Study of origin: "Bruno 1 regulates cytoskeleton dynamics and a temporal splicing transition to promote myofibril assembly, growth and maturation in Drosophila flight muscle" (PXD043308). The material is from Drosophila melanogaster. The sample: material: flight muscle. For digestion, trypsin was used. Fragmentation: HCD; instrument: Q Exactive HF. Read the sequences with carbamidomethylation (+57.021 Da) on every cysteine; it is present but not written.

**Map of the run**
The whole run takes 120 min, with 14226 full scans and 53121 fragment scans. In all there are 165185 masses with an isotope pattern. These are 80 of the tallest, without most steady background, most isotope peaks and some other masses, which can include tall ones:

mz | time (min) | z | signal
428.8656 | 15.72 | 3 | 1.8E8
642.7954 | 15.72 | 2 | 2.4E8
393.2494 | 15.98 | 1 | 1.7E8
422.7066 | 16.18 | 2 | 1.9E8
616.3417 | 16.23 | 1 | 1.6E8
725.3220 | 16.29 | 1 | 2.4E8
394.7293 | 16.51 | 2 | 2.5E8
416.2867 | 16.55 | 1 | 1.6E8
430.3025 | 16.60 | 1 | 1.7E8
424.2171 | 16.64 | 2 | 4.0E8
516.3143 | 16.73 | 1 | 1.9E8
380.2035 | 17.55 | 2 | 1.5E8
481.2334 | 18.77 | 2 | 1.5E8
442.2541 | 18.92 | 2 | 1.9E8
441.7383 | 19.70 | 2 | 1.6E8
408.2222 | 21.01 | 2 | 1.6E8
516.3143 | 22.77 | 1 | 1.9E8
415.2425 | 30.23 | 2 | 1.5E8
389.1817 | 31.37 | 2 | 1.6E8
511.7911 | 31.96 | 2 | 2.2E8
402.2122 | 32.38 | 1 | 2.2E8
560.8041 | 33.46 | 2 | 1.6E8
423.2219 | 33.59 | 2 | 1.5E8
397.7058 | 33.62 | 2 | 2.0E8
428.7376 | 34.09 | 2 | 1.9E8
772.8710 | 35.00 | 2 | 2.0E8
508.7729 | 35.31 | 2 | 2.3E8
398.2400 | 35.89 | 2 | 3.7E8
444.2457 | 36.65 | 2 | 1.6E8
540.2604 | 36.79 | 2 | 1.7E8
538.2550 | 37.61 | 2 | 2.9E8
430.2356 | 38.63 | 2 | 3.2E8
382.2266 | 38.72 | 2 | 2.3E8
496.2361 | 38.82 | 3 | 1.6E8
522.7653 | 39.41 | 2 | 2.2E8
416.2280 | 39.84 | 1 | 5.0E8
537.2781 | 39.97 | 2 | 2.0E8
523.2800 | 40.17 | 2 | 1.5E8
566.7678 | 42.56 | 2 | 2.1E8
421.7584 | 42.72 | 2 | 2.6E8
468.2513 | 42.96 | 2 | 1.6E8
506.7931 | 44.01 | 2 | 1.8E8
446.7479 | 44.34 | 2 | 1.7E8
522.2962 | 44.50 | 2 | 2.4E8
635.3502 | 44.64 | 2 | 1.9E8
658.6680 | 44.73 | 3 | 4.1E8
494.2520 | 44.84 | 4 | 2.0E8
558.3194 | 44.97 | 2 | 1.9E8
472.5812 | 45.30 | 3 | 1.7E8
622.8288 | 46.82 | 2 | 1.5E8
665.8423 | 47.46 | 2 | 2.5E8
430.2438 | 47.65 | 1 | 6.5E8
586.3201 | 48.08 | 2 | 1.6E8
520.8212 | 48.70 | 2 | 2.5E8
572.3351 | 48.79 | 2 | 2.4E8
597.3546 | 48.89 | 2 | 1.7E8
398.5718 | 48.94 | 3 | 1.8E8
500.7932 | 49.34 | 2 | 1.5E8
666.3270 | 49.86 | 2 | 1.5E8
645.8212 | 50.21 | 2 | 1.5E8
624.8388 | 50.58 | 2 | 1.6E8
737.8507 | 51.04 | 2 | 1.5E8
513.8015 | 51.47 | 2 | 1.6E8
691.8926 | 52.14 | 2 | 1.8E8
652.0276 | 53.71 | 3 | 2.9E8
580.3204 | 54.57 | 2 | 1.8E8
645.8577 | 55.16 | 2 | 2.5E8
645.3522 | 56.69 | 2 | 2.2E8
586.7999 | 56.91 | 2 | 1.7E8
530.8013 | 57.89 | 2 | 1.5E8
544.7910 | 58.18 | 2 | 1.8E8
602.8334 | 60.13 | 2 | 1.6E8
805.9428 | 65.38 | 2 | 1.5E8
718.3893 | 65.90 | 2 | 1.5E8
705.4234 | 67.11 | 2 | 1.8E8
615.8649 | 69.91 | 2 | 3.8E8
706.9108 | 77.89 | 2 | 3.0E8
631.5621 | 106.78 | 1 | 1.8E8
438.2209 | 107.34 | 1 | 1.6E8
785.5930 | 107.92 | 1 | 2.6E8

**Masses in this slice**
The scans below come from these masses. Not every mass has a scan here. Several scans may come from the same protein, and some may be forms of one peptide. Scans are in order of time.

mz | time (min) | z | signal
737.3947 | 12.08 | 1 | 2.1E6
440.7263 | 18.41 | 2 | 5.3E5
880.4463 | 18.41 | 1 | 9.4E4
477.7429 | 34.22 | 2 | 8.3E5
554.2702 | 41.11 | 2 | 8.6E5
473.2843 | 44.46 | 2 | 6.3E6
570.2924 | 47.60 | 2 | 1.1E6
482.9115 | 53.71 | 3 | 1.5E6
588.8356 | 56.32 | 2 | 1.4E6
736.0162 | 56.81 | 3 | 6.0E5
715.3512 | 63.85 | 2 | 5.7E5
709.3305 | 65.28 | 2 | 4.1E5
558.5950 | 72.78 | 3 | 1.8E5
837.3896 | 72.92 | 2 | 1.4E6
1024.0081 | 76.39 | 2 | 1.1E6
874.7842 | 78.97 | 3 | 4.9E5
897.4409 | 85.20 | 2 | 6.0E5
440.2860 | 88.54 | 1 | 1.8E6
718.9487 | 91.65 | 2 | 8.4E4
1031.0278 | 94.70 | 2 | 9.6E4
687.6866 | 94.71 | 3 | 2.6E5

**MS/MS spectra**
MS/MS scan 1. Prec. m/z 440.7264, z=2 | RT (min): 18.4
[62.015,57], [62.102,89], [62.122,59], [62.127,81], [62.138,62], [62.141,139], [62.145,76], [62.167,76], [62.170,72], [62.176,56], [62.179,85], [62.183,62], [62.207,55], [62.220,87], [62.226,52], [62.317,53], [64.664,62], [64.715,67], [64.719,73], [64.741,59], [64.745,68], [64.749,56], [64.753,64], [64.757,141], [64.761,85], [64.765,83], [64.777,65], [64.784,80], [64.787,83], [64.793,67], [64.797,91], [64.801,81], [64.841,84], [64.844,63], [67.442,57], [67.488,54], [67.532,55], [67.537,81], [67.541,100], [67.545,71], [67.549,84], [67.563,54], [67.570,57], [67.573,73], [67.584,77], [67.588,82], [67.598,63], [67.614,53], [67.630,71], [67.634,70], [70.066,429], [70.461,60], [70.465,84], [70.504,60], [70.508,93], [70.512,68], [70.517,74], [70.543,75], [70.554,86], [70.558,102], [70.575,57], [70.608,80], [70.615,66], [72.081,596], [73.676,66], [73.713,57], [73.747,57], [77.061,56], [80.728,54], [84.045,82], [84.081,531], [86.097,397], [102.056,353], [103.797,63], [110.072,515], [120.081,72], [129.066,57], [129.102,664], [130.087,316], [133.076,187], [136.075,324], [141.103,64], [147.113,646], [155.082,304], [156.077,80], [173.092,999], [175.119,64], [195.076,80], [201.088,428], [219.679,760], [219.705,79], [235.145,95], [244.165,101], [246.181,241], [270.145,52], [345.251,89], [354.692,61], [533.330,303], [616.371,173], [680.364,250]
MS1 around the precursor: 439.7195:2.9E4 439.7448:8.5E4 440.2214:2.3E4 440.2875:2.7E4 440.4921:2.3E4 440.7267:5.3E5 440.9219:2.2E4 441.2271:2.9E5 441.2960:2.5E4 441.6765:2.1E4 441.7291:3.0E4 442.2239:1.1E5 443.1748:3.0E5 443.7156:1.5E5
Hits:
1. AEM(ox)STVVK (prob. 0.99)
From: ORF (ORF, Q8I7Q1)
What each peak is:
m/z 173.092: a2
m/z 129.102: y1-H2O
m/z 147.113: y1
m/z 72.081: immonium V
m/z 84.081: immonium K-NH3
m/z 201.088: b2
m/z 102.056: immonium E
m/z 130.087: y1-NH3
m/z 533.330: y5
m/z 680.364: y6
m/z 246.181: y2
m/z 616.371: y6-CH4SO
m/z 345.251: y3
m/z 84.045: immonium E-H2O

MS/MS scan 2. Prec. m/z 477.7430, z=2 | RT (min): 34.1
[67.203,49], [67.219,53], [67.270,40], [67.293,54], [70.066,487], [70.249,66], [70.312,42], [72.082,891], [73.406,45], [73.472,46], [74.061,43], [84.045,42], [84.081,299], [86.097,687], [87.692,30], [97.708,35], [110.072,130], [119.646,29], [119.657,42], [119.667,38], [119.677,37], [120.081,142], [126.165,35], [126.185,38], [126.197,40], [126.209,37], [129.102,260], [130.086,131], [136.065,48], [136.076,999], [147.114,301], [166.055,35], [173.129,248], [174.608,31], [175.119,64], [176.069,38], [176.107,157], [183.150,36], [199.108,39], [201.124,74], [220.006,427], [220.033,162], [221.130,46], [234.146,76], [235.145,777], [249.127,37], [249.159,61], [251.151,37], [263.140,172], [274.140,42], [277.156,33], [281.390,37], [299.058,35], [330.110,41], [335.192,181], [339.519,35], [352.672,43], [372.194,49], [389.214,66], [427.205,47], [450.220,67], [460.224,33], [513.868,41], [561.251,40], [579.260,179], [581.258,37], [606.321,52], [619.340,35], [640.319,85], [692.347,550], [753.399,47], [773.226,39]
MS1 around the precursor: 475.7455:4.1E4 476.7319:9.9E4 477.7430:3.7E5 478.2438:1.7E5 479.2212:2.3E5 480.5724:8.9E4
Hits:
1. VYLEDTSK (prob. 0.99)
From: ORF (ORF, Q8I7Q1)
What each peak is:
m/z 136.076: immonium Y
m/z 72.082: immonium V
m/z 235.145: a2
m/z 86.097: immonium L/I
m/z 692.347: y6
m/z 147.114: y1
m/z 84.081: immonium K-NH3
m/z 129.102: y1-H2O
m/z 335.192: y3
m/z 579.260: y5
m/z 263.140: b2
m/z 130.086: y1-NH3
m/z 234.146: y2
m/z 450.220: y4
m/z 249.159: int(YL-CO)
m/z 74.061: immonium T
m/z 84.045: immonium E-H2O
m/z 561.251: y5-H2O
m/z 277.156: int(YL)

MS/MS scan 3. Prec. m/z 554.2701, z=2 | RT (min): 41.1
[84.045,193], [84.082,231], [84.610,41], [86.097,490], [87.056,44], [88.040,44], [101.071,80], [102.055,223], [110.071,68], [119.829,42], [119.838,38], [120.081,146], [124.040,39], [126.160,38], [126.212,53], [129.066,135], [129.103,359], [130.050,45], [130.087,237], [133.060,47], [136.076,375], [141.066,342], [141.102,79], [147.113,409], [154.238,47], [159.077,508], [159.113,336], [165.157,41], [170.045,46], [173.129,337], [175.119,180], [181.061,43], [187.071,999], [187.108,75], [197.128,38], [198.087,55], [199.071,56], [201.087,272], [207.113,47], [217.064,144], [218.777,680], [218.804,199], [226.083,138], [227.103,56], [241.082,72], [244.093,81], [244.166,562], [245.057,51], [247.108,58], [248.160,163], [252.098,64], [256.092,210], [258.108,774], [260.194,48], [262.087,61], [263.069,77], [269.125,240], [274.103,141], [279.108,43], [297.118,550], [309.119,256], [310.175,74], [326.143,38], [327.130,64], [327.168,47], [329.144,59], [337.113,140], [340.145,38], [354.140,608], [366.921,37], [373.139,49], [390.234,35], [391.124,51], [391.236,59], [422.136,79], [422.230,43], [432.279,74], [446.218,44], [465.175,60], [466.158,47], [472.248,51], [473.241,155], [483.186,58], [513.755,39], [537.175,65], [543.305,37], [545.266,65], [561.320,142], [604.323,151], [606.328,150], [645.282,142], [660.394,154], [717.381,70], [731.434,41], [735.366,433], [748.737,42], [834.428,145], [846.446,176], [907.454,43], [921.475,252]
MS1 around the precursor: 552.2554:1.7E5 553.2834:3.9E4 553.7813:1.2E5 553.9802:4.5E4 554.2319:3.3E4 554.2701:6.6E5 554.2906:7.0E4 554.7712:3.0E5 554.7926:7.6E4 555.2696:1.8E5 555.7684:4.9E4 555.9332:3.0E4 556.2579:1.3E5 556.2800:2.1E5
Hits:
1. GESVENTFPK (prob. 0.99)
From: ORF (ORF, Q8I7Q1)
What each peak is:
m/z 187.071: b2
m/z 244.166: y2
m/z 159.077: a2
m/z 735.366: y6
m/z 147.113: y1
m/z 129.103: y1-H2O
m/z 921.475: y8
m/z 130.087: y1-NH3
m/z 84.082: immonium K-NH3
m/z 102.055: immonium E
m/z 256.092: b3-H2O
m/z 84.045: immonium E-H2O
m/z 606.328: y5
m/z 120.081: immonium F
m/z 834.428: y7
m/z 274.103: b3
m/z 545.266: p-H2O++
m/z 391.236: y3
m/z 87.056: immonium N

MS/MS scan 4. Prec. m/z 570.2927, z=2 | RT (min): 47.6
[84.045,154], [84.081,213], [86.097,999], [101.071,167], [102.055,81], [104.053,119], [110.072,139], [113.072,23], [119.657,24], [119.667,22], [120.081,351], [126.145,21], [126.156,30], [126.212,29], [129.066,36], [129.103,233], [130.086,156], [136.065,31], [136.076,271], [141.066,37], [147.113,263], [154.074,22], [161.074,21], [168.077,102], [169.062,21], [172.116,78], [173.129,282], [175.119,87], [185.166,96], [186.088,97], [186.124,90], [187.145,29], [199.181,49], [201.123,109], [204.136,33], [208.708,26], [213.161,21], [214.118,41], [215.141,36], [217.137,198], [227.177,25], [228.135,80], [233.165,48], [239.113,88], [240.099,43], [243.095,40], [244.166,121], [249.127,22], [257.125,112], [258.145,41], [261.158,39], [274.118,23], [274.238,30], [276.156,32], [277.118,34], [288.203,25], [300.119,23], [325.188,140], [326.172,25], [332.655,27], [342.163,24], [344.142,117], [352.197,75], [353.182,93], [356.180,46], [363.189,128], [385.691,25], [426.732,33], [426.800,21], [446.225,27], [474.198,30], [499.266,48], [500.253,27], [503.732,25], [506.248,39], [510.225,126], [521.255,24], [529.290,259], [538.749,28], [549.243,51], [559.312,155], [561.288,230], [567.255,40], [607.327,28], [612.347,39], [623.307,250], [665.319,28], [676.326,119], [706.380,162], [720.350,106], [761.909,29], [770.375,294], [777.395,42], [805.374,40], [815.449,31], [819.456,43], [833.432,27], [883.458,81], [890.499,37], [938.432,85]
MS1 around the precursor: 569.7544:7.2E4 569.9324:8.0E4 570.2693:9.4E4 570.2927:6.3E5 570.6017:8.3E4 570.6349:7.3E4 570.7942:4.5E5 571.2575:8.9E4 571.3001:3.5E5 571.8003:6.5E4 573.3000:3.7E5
Hits:
1. QGALFLM(ox)SEK (prob. 0.99)
From: Mannose-P-dolichol utilization defect 1 protein homolog (CG3792, Q9VMW8)
What each peak is:
m/z 86.097: immonium L/I
m/z 120.081: immonium F
m/z 770.375: y6
m/z 147.113: y1
m/z 623.307: y5
m/z 129.103: y1-H2O
m/z 561.288: p-H2O++
m/z 84.081: immonium K-NH3
m/z 101.071: a1
m/z 706.380: y6-CH4SO
m/z 130.086: y1-NH3
m/z 559.312: y5-CH4SO
m/z 84.045: immonium E-H2O
m/z 363.189: y3
m/z 510.225: y4
m/z 104.053: immonium M
m/z 257.125: b3
m/z 168.077: b2-H2O
m/z 186.088: b2
m/z 353.182: b4-NH3
m/z 239.113: b3-H2O
m/z 102.055: immonium E
m/z 883.458: y7
m/z 352.197: b4-H2O
m/z 233.165: int(LF-CO)
m/z 499.266: b5-H2O
m/z 240.099: b3-NH3
m/z 819.456: y7-CH4SO
m/z 777.395: b7
m/z 258.145: y2-H2O
m/z 261.158: int(LF)
m/z 612.347: b6-H2O
m/z 890.499: y8-CH4SO
m/z 129.066: int(GA)
m/z 276.156: y2
m/z 446.225: y4-CH4SO
m/z 500.253: b5-NH3
m/z 385.691: y6++
m/z 169.062: b2-NH3

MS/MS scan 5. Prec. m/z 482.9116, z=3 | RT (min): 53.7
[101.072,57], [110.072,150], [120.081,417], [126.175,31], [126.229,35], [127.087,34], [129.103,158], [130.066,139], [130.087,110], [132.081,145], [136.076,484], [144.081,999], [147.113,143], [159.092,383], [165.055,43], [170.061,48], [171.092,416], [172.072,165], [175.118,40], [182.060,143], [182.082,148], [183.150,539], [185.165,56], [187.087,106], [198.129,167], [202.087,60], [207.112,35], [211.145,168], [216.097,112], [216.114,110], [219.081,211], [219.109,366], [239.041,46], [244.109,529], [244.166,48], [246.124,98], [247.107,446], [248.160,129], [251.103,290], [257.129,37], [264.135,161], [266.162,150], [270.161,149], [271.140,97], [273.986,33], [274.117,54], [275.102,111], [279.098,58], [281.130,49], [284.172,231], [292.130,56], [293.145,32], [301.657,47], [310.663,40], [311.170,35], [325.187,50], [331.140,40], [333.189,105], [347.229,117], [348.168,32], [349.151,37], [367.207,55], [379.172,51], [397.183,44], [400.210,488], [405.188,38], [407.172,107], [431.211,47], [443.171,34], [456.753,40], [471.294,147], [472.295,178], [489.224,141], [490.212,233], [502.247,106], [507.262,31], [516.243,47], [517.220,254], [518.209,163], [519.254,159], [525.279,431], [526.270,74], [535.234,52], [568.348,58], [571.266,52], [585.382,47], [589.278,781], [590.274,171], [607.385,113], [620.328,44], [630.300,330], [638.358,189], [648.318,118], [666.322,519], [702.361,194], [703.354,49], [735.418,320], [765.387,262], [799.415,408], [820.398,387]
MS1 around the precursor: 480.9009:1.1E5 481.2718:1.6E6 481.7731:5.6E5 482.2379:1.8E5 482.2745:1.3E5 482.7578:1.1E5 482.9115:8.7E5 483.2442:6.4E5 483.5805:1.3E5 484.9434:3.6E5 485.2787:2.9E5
Hits:
1. QYGWLPISAM(ox)HK (prob. 0.99)
From: GH08937p (ND-24, Q7JYN2)
What each peak is:
m/z 589.278: y5
m/z 400.210: y7++
m/z 136.076: immonium Y
m/z 525.279: y5-CH4SO
m/z 799.415: y7
m/z 159.092: immonium W
m/z 630.300: b5-H2O
m/z 735.418: y7-CH4SO
m/z 517.220: b4-H2O
m/z 284.172: y2
m/z 702.361: y6
m/z 518.209: b4-NH3
m/z 264.135: a2
m/z 129.103: y1-H2O
m/z 110.072: immonium H
m/z 266.162: y2-H2O
m/z 147.113: y1
m/z 648.318: b5
m/z 275.102: b2-NH3
m/z 130.087: y1-NH3
m/z 407.172: int(YGW)
m/z 502.247: y4
m/z 101.072: a1
m/z 292.130: b2
m/z 274.117: b2-H2O
m/z 535.234: b4
m/z 571.266: y5-H2O
m/z 431.211: y3
m/z 331.140: b3-H2O
m/z 456.753: y8++
m/z 349.151: b3
m/z 443.171: int(SAM(ox)H)

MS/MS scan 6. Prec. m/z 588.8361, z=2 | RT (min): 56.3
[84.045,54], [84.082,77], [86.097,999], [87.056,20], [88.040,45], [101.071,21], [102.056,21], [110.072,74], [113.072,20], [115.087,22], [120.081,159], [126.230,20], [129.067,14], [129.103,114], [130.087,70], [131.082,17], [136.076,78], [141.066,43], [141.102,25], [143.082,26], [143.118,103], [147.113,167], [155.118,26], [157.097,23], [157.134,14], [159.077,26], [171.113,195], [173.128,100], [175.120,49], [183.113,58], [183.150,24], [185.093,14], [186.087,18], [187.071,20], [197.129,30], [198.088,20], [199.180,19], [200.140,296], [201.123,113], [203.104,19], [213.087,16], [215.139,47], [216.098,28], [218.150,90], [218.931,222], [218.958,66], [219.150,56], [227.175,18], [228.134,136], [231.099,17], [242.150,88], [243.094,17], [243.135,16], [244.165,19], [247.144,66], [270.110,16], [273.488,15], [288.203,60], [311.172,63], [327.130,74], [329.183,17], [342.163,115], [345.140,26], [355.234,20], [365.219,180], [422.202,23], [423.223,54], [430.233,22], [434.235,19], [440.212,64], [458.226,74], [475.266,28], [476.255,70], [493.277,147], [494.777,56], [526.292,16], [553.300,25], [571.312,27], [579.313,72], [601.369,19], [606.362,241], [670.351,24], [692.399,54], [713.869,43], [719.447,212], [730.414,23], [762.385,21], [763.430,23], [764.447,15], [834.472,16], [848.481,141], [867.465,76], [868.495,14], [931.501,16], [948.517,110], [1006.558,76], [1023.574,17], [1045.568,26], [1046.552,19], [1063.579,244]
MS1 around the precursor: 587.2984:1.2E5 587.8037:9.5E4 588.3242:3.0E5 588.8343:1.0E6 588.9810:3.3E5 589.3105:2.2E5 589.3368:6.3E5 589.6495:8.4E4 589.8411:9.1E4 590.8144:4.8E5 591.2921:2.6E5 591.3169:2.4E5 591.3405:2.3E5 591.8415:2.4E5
Hits:
1. LGGTEIIQFAK (prob. 0.99)
From: Dolichol-phosphate mannosyltransferase subunit 1 (Dpm1, Q9VIU7)
What each peak is:
m/z 86.097: immonium L/I
m/z 200.140: a3
m/z 1063.579: y10
m/z 606.362: y5
m/z 719.447: y6
m/z 171.113: b2
m/z 365.219: y3
m/z 147.113: y1
m/z 120.081: immonium F
m/z 493.277: y4
m/z 848.481: y7
m/z 228.134: b3
m/z 129.103: y1-H2O
m/z 201.123: y2-NH3
m/z 143.118: a2
m/z 218.150: y2
m/z 242.150: int(IQ)
m/z 84.082: immonium K-NH3
m/z 1006.558: y9
m/z 458.226: b5
m/z 130.087: y1-NH3
m/z 476.255: y4-NH3
m/z 440.212: b5-H2O
m/z 311.172: b4-H2O
m/z 494.777: y9-H2O++
m/z 84.045: immonium E-H2O
m/z 215.139: int(EI-CO)
m/z 141.066: int(GT-H2O)
m/z 216.098: int(GGT)
m/z 475.266: y8++
m/z 571.312: b6
m/z 159.077: int(GT)
m/z 1045.568: y10-H2O
m/z 345.140: int(GGTE)
m/z 553.300: b6-H2O
m/z 430.233: a5
m/z 102.056: immonium E
m/z 101.071: immonium Q
m/z 198.088: int(GGT-H2O)
m/z 355.234: int(IIQ)
m/z 1046.552: y10-NH3
m/z 199.180: int(II-CO)
m/z 203.104: int(TE-CO)
m/z 227.175: int(II)
m/z 131.082: int(GT-CO)
m/z 329.183: b4
m/z 231.099: int(TE)
m/z 213.087: int(TE-H2O)
m/z 243.135: int(EI)

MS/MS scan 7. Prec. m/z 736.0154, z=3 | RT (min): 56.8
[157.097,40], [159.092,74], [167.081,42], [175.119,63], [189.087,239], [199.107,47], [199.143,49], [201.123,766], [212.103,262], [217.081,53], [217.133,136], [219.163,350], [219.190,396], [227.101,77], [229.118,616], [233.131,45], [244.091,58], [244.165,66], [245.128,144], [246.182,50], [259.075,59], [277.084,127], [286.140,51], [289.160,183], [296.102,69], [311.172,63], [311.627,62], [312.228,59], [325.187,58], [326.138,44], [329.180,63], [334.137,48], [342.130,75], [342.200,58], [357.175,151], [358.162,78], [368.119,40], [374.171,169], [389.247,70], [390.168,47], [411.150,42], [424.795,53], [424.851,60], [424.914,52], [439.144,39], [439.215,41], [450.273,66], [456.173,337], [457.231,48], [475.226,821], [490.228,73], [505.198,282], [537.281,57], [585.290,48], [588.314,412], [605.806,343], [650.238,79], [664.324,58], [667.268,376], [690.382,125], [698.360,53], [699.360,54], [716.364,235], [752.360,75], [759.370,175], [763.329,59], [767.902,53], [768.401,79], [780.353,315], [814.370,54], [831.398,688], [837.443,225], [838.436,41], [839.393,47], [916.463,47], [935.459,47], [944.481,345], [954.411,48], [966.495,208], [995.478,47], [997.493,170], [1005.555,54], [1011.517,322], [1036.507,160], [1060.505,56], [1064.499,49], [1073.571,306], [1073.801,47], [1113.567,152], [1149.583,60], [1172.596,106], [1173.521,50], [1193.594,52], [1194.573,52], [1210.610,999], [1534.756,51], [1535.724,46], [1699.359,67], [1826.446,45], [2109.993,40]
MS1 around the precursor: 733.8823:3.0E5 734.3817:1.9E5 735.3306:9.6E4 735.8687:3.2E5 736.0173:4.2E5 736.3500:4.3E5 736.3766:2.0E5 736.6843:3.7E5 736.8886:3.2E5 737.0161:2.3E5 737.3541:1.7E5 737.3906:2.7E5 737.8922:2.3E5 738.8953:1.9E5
Hits:
1. DTPEDNPNIPFEFTAENKK (prob. 0.90)
From: GH08937p (ND-24, Q7JYN2)
What each peak is:
m/z 1210.610: y10
m/z 475.226: y8-NH3++
m/z 667.268: int(PEDNPN)
m/z 605.806: y10++
m/z 456.173: int(PEDN)
m/z 189.087: a2
m/z 837.443: y7
m/z 966.495: y8
m/z 374.171: int(PFE)
m/z 1113.567: y9
m/z 690.382: y6
m/z 768.401: y13++ iso1
m/z 342.130: int(PED)
m/z 389.247: y3
m/z 325.187: int(PNI)
m/z 767.902: y13++
m/z 217.081: b2
m/z 1193.594: y10-NH3
m/z 286.140: a3
m/z 995.478: y17++

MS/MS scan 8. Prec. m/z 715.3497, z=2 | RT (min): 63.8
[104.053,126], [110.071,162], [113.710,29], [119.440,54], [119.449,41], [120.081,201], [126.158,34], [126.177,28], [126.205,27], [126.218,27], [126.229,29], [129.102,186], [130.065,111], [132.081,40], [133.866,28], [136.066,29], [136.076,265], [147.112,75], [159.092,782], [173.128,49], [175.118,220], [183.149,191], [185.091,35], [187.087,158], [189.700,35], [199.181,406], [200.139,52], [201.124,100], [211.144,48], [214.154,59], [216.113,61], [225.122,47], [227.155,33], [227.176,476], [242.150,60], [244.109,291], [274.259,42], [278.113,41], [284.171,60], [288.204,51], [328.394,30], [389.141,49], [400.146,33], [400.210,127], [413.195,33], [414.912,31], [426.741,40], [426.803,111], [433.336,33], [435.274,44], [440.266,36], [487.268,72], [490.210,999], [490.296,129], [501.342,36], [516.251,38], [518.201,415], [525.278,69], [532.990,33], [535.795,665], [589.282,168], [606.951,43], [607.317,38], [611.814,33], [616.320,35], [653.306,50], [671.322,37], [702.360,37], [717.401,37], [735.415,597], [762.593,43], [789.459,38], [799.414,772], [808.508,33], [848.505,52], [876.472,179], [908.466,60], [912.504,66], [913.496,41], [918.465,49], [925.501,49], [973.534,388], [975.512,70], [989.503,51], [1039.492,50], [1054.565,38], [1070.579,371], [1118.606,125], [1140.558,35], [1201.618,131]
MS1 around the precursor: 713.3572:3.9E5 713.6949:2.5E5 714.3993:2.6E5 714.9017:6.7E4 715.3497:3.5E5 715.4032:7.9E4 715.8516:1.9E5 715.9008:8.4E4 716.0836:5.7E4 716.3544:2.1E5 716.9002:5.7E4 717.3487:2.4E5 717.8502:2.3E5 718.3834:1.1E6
Compared with scan 5, the neutral mass is about 17.03 Da lighter. Shared peaks include scan 5's y1, y2, y5, y6, y7 and y7++. Shifted by that mass: scan 5's b4 to 518.201.
Hits:
1. (pyro)-QYGWLPISAM(ox)HK (prob. 0.98)
From: GH08937p (ND-24, Q7JYN2)
What each peak is:
m/z 490.210: a4
m/z 159.092: immonium W
m/z 799.414: y7
m/z 735.415: y7-CH4SO
m/z 518.201: b4
m/z 136.076: immonium Y
m/z 129.102: y1-H2O
m/z 589.282: y5
m/z 110.071: immonium H
m/z 400.210: y7++
m/z 104.053: immonium M
m/z 147.112: y1
m/z 525.278: y5-CH4SO
m/z 912.504: y8
m/z 284.171: y2
m/z 653.306: int(PISAM(ox)H)
m/z 516.251: int(PISAM(ox))
m/z 702.360: y6
m/z 413.195: y3-H2O

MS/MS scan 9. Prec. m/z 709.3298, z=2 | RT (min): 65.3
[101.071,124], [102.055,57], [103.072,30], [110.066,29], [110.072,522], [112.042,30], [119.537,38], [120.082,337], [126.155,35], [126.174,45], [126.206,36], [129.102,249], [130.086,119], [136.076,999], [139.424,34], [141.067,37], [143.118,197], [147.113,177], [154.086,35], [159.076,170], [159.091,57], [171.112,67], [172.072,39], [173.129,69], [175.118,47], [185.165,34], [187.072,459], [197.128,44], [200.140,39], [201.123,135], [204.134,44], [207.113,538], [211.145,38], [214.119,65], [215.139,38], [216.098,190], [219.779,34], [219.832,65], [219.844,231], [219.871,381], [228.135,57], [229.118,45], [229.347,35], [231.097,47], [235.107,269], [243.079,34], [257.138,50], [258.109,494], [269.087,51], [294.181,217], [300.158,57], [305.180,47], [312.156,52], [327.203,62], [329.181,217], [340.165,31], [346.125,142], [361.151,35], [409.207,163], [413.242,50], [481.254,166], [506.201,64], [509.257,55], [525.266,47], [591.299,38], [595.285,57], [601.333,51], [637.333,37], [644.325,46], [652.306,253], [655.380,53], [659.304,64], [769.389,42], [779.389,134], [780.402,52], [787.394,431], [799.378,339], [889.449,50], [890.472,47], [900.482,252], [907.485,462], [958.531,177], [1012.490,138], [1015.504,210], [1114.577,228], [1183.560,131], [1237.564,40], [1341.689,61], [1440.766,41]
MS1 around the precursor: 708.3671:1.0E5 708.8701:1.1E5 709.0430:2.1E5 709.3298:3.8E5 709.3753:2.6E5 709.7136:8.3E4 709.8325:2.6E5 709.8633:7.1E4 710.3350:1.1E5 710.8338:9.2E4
Hits:
1. YAGNGGVFGWDFK (prob. 0.99)
From: Dolichol-phosphate mannosyltransferase subunit 1 (Dpm1, Q9VIU7)
What each peak is:
m/z 136.076: immonium Y
m/z 207.113: a2
m/z 799.378: y6
m/z 120.082: immonium F
m/z 235.107: b2
m/z 652.306: y5
m/z 129.102: y1-H2O
m/z 294.181: y2
m/z 147.113: y1
m/z 409.207: y3
m/z 1012.490: y9
m/z 1183.560: y11
m/z 130.086: y1-NH3
m/z 214.119: int(GGV)
m/z 506.201: int(FGWD)
m/z 159.091: immonium W
m/z 595.285: y4
m/z 1237.564: y12-NH3

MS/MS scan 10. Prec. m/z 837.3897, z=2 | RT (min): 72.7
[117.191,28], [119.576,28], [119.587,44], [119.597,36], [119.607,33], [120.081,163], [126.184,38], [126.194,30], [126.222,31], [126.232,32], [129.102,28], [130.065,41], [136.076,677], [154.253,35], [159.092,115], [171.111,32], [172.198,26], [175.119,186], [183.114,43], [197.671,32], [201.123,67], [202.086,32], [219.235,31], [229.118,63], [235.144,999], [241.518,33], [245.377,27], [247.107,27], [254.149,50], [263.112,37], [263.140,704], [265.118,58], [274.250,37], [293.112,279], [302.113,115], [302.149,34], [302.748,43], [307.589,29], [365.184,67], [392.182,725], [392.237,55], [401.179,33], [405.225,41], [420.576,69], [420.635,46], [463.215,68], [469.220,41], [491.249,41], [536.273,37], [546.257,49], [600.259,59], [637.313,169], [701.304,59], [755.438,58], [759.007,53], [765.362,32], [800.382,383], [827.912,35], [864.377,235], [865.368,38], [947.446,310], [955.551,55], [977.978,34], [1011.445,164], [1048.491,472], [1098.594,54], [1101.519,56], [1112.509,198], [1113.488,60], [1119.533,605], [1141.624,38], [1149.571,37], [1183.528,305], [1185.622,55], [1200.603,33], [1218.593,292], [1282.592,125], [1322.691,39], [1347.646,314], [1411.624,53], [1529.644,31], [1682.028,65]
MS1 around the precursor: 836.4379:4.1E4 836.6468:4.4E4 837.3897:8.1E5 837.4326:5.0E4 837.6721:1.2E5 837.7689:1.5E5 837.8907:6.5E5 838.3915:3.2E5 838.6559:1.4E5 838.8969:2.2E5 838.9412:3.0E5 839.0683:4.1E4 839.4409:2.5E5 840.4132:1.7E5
Hits:
1. VYEVATFYTMFM(ox)R (prob. 0.95)
From: GH08937p (ND-24, Q7JYN2)
What each peak is:
m/z 235.144: a2
m/z 392.182: b3
m/z 263.140: b2
m/z 136.076: immonium Y
m/z 1119.533: y9-CH4SO
m/z 1048.491: y8-CH4SO
m/z 1347.646: y11-CH4SO
m/z 947.446: y7-CH4SO
m/z 1183.528: y9
m/z 1218.593: y10-CH4SO
m/z 293.112: int(YE)
m/z 864.377: y6
m/z 1112.509: y8
m/z 175.119: y1
m/z 637.313: y5-CH4SO
m/z 1011.445: y7
m/z 120.081: immonium F
m/z 1282.592: y10
m/z 463.215: int(YEVA)
m/z 201.123: int(EV-CO)
m/z 229.118: int(EV)
m/z 600.259: y4
m/z 701.304: y5
m/z 265.118: int(YT)
m/z 1411.624: y11
m/z 405.225: y3-CH4SO
m/z 491.249: b4
m/z 469.220: y3
m/z 171.111: int(VA)
m/z 247.107: int(YT-H2O)

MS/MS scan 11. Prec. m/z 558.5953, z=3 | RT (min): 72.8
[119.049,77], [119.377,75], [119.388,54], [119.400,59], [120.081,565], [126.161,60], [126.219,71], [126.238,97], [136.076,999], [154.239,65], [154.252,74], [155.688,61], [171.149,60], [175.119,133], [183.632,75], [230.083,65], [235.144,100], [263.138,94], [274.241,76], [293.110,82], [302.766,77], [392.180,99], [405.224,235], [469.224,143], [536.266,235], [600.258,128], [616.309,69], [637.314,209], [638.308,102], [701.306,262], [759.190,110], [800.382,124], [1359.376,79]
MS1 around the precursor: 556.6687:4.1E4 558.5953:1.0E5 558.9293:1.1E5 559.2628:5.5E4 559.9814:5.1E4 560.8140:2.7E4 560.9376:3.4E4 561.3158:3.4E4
The same neutral mass as scan 10, at another charge and at about the same time. Shared peaks include that scan's b2, b3, y1, y3, y4 and y5.
Hits:
1. VYEVATFYTMFM(ox)R (prob. 0.95)
From: GH08937p (ND-24, Q7JYN2)
What each peak is:
m/z 136.076: immonium Y
m/z 120.081: immonium F
m/z 701.306: y5
m/z 405.224: y3-CH4SO
m/z 536.266: y4-CH4SO
m/z 637.314: y5-CH4SO
m/z 469.224: y3
m/z 175.119: y1
m/z 600.258: y4
m/z 235.144: a2
m/z 392.180: b3
m/z 263.138: b2
m/z 293.110: int(YE)

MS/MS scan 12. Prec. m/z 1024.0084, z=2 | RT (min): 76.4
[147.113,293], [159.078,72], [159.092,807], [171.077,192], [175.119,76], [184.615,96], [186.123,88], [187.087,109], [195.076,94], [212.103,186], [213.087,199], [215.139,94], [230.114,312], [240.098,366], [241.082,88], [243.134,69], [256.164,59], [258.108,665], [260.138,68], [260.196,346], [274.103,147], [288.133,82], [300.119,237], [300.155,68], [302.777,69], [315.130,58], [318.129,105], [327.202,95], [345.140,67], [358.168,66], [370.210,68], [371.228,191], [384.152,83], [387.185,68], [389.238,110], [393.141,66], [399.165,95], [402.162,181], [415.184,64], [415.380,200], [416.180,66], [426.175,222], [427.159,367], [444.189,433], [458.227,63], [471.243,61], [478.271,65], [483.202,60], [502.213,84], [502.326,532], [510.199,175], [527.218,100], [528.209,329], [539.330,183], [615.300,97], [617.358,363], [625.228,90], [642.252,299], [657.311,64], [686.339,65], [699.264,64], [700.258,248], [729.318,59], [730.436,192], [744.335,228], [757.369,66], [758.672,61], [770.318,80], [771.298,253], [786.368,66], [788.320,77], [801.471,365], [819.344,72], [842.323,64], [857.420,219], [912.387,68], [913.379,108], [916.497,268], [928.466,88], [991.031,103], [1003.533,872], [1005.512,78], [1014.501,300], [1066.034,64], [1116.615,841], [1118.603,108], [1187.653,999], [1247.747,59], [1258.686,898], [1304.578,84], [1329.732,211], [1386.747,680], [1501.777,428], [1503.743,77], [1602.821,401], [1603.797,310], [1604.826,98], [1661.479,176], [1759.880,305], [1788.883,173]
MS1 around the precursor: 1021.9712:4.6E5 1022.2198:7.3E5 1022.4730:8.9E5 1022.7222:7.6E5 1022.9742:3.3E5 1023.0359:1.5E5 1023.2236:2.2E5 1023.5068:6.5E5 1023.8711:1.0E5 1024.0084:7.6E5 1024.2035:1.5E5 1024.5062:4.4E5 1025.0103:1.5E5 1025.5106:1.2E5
Hits: unassigned

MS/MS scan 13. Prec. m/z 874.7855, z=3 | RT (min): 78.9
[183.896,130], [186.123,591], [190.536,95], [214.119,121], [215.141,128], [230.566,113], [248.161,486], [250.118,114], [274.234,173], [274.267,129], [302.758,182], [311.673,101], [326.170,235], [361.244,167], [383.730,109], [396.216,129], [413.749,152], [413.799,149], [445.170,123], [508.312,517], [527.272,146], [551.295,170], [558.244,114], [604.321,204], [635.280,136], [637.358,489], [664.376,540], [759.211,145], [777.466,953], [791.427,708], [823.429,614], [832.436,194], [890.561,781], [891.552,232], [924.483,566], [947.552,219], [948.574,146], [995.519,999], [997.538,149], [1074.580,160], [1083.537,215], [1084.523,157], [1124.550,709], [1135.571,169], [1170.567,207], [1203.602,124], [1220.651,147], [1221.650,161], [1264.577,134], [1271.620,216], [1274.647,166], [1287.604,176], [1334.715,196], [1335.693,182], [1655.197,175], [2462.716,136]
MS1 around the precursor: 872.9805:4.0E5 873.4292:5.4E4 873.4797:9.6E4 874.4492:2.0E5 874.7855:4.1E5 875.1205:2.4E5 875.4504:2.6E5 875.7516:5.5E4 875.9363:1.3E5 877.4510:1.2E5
Hits:
1. NVVTHLLLGSGENYEATWEFLTK as its M+1 isotope (prob. 0.98)
From: ORF (ORF, Q8I7Q1)
What each peak is:
m/z 995.519: y8
m/z 777.466: b7
m/z 890.561: b8
m/z 1124.550: y9
m/z 823.429: y6
m/z 186.123: a2
m/z 924.483: y7
m/z 664.376: b6
m/z 508.312: y4
m/z 637.358: y5
m/z 248.161: y2
m/z 947.552: b9
m/z 1334.715: b13
m/z 1287.604: y10
m/z 551.295: b5
m/z 361.244: y3
m/z 1221.650: b12 iso1
m/z 1074.580: b11-NH3
m/z 1220.651: b12
m/z 215.141: int(LT)
m/z 214.119: b2

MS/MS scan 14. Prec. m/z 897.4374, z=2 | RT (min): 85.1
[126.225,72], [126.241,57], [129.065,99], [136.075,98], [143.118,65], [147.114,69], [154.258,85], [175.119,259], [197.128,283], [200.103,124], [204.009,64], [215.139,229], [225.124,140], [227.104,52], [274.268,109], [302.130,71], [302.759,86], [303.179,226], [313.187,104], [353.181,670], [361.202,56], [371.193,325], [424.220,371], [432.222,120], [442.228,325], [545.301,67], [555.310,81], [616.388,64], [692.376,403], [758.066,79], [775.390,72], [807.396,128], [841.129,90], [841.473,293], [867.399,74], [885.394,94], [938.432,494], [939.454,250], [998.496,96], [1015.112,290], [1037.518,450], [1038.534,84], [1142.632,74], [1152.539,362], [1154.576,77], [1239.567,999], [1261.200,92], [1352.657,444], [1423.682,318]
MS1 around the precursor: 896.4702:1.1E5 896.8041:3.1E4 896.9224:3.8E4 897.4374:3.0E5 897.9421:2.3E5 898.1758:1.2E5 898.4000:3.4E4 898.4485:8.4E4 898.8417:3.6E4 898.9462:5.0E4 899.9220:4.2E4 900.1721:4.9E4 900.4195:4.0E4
Hits:
1. EIQALSDVMDFLEQR (prob. 0.99)
From: ORF (ORF, Q8I7Q1)
What each peak is:
m/z 1239.567: y10
m/z 353.181: b3-H2O
m/z 938.432: y7
m/z 1037.518: y8
m/z 1352.657: y11
m/z 692.376: y5
m/z 424.220: b4-H2O
m/z 1152.539: y9
m/z 442.228: b4
m/z 371.193: b3
m/z 1423.682: y12
m/z 175.119: y1
m/z 215.139: a2
m/z 303.179: y2
m/z 225.124: b2-H2O
m/z 807.396: y6
m/z 200.103: int(QA)
m/z 432.222: y3
m/z 313.187: int(IQA)
m/z 555.310: b5
m/z 545.301: y4

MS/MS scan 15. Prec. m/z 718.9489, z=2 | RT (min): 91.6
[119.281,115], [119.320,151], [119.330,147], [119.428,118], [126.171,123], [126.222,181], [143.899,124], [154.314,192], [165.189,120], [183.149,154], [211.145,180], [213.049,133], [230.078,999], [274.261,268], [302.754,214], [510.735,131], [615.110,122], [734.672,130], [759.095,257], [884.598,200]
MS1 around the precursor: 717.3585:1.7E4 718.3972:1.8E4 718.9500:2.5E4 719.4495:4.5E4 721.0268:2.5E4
Hits:
1. DNLPIIIWLIVK (prob. 0.60)
2. none of these (prob. 0.40)
From: Dolichol-phosphate mannosyltransferase subunit 1 (Dpm1, Q9VIU7), if the peptide is right
What each peak is:
m/z 230.078: b2
m/z 884.598: y7
m/z 213.049: b2-NH3

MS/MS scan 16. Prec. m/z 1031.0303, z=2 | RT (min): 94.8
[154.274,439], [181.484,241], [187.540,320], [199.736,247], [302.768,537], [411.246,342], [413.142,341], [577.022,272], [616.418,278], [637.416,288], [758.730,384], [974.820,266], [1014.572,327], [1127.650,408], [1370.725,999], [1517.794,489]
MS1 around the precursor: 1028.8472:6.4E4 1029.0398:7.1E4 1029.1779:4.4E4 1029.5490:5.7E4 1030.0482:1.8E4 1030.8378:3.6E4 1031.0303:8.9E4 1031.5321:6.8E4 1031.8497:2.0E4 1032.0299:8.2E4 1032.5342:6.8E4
Hits:
1. EWDLFNELFTELIHVR (prob. 0.90)
From: ORF (ORF, Q8I7Q1)
What each peak is:
m/z 1370.725: y11
m/z 1517.794: y12
m/z 1127.650: y9
m/z 411.246: y3
m/z 413.142: b3-H2O
m/z 1014.572: y8
m/z 637.416: y5

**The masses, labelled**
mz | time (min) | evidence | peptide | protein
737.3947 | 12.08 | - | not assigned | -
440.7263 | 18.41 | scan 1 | AEM(ox)STVVK | ORF
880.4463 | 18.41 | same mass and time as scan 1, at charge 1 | AEM(ox)STVVK | ORF
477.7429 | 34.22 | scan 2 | VYLEDTSK | ORF
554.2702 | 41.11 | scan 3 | GESVENTFPK | ORF
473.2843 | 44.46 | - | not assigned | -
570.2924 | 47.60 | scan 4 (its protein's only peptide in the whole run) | QGALFLM(ox)SEK | CG3792 (rests on one peptide)
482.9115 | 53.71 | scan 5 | QYGWLPISAM(ox)HK | ND-24
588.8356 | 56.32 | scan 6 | LGGTEIIQFAK | Dpm1
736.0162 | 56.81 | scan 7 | DTPEDNPNIPFEFTAENKK | ND-24
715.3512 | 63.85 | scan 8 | (pyro)-QYGWLPISAM(ox)HK | ND-24
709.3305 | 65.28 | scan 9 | YAGNGGVFGWDFK | Dpm1
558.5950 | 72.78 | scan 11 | VYEVATFYTMFM(ox)R | ND-24
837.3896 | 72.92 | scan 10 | VYEVATFYTMFM(ox)R | ND-24
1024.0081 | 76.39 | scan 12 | not assigned | -
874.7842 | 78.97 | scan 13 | NVVTHLLLGSGENYEATWEFLTK as its M+1 isotope | ORF
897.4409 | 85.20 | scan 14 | EIQALSDVMDFLEQR | ORF
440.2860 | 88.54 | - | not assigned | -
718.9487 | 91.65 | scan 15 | DNLPIIIWLIVK (uncertain) | Dpm1, if the peptide is right
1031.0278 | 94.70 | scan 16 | EWDLFNELFTELIHVR | ORF
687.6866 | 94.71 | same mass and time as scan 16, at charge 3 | EWDLFNELFTELIHVR | ORF

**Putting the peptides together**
- Scans 1, 2, 3, 13, 14 and 16: 6 peptides of ORF (ORF, Q8I7Q1). These scans cover residues 86-95, 142-149, 217-224, 245-260, 282-304 and 387-401 of its 2360 residues.
- Scans 5, 7, 8, 10 and 11: 3 peptides of GH08937p (ND-24, Q7JYN2). These scans cover residues 63-81, 109-120 and 132-144 of its 269 residues.
- Scans 6 and 9: 2 peptides of Dolichol-phosphate mannosyltransferase subunit 1 (Dpm1, Q9VIU7). These scans cover residues 129-141 and 222-232 of its 241 residues. Scan 15 may belong here too.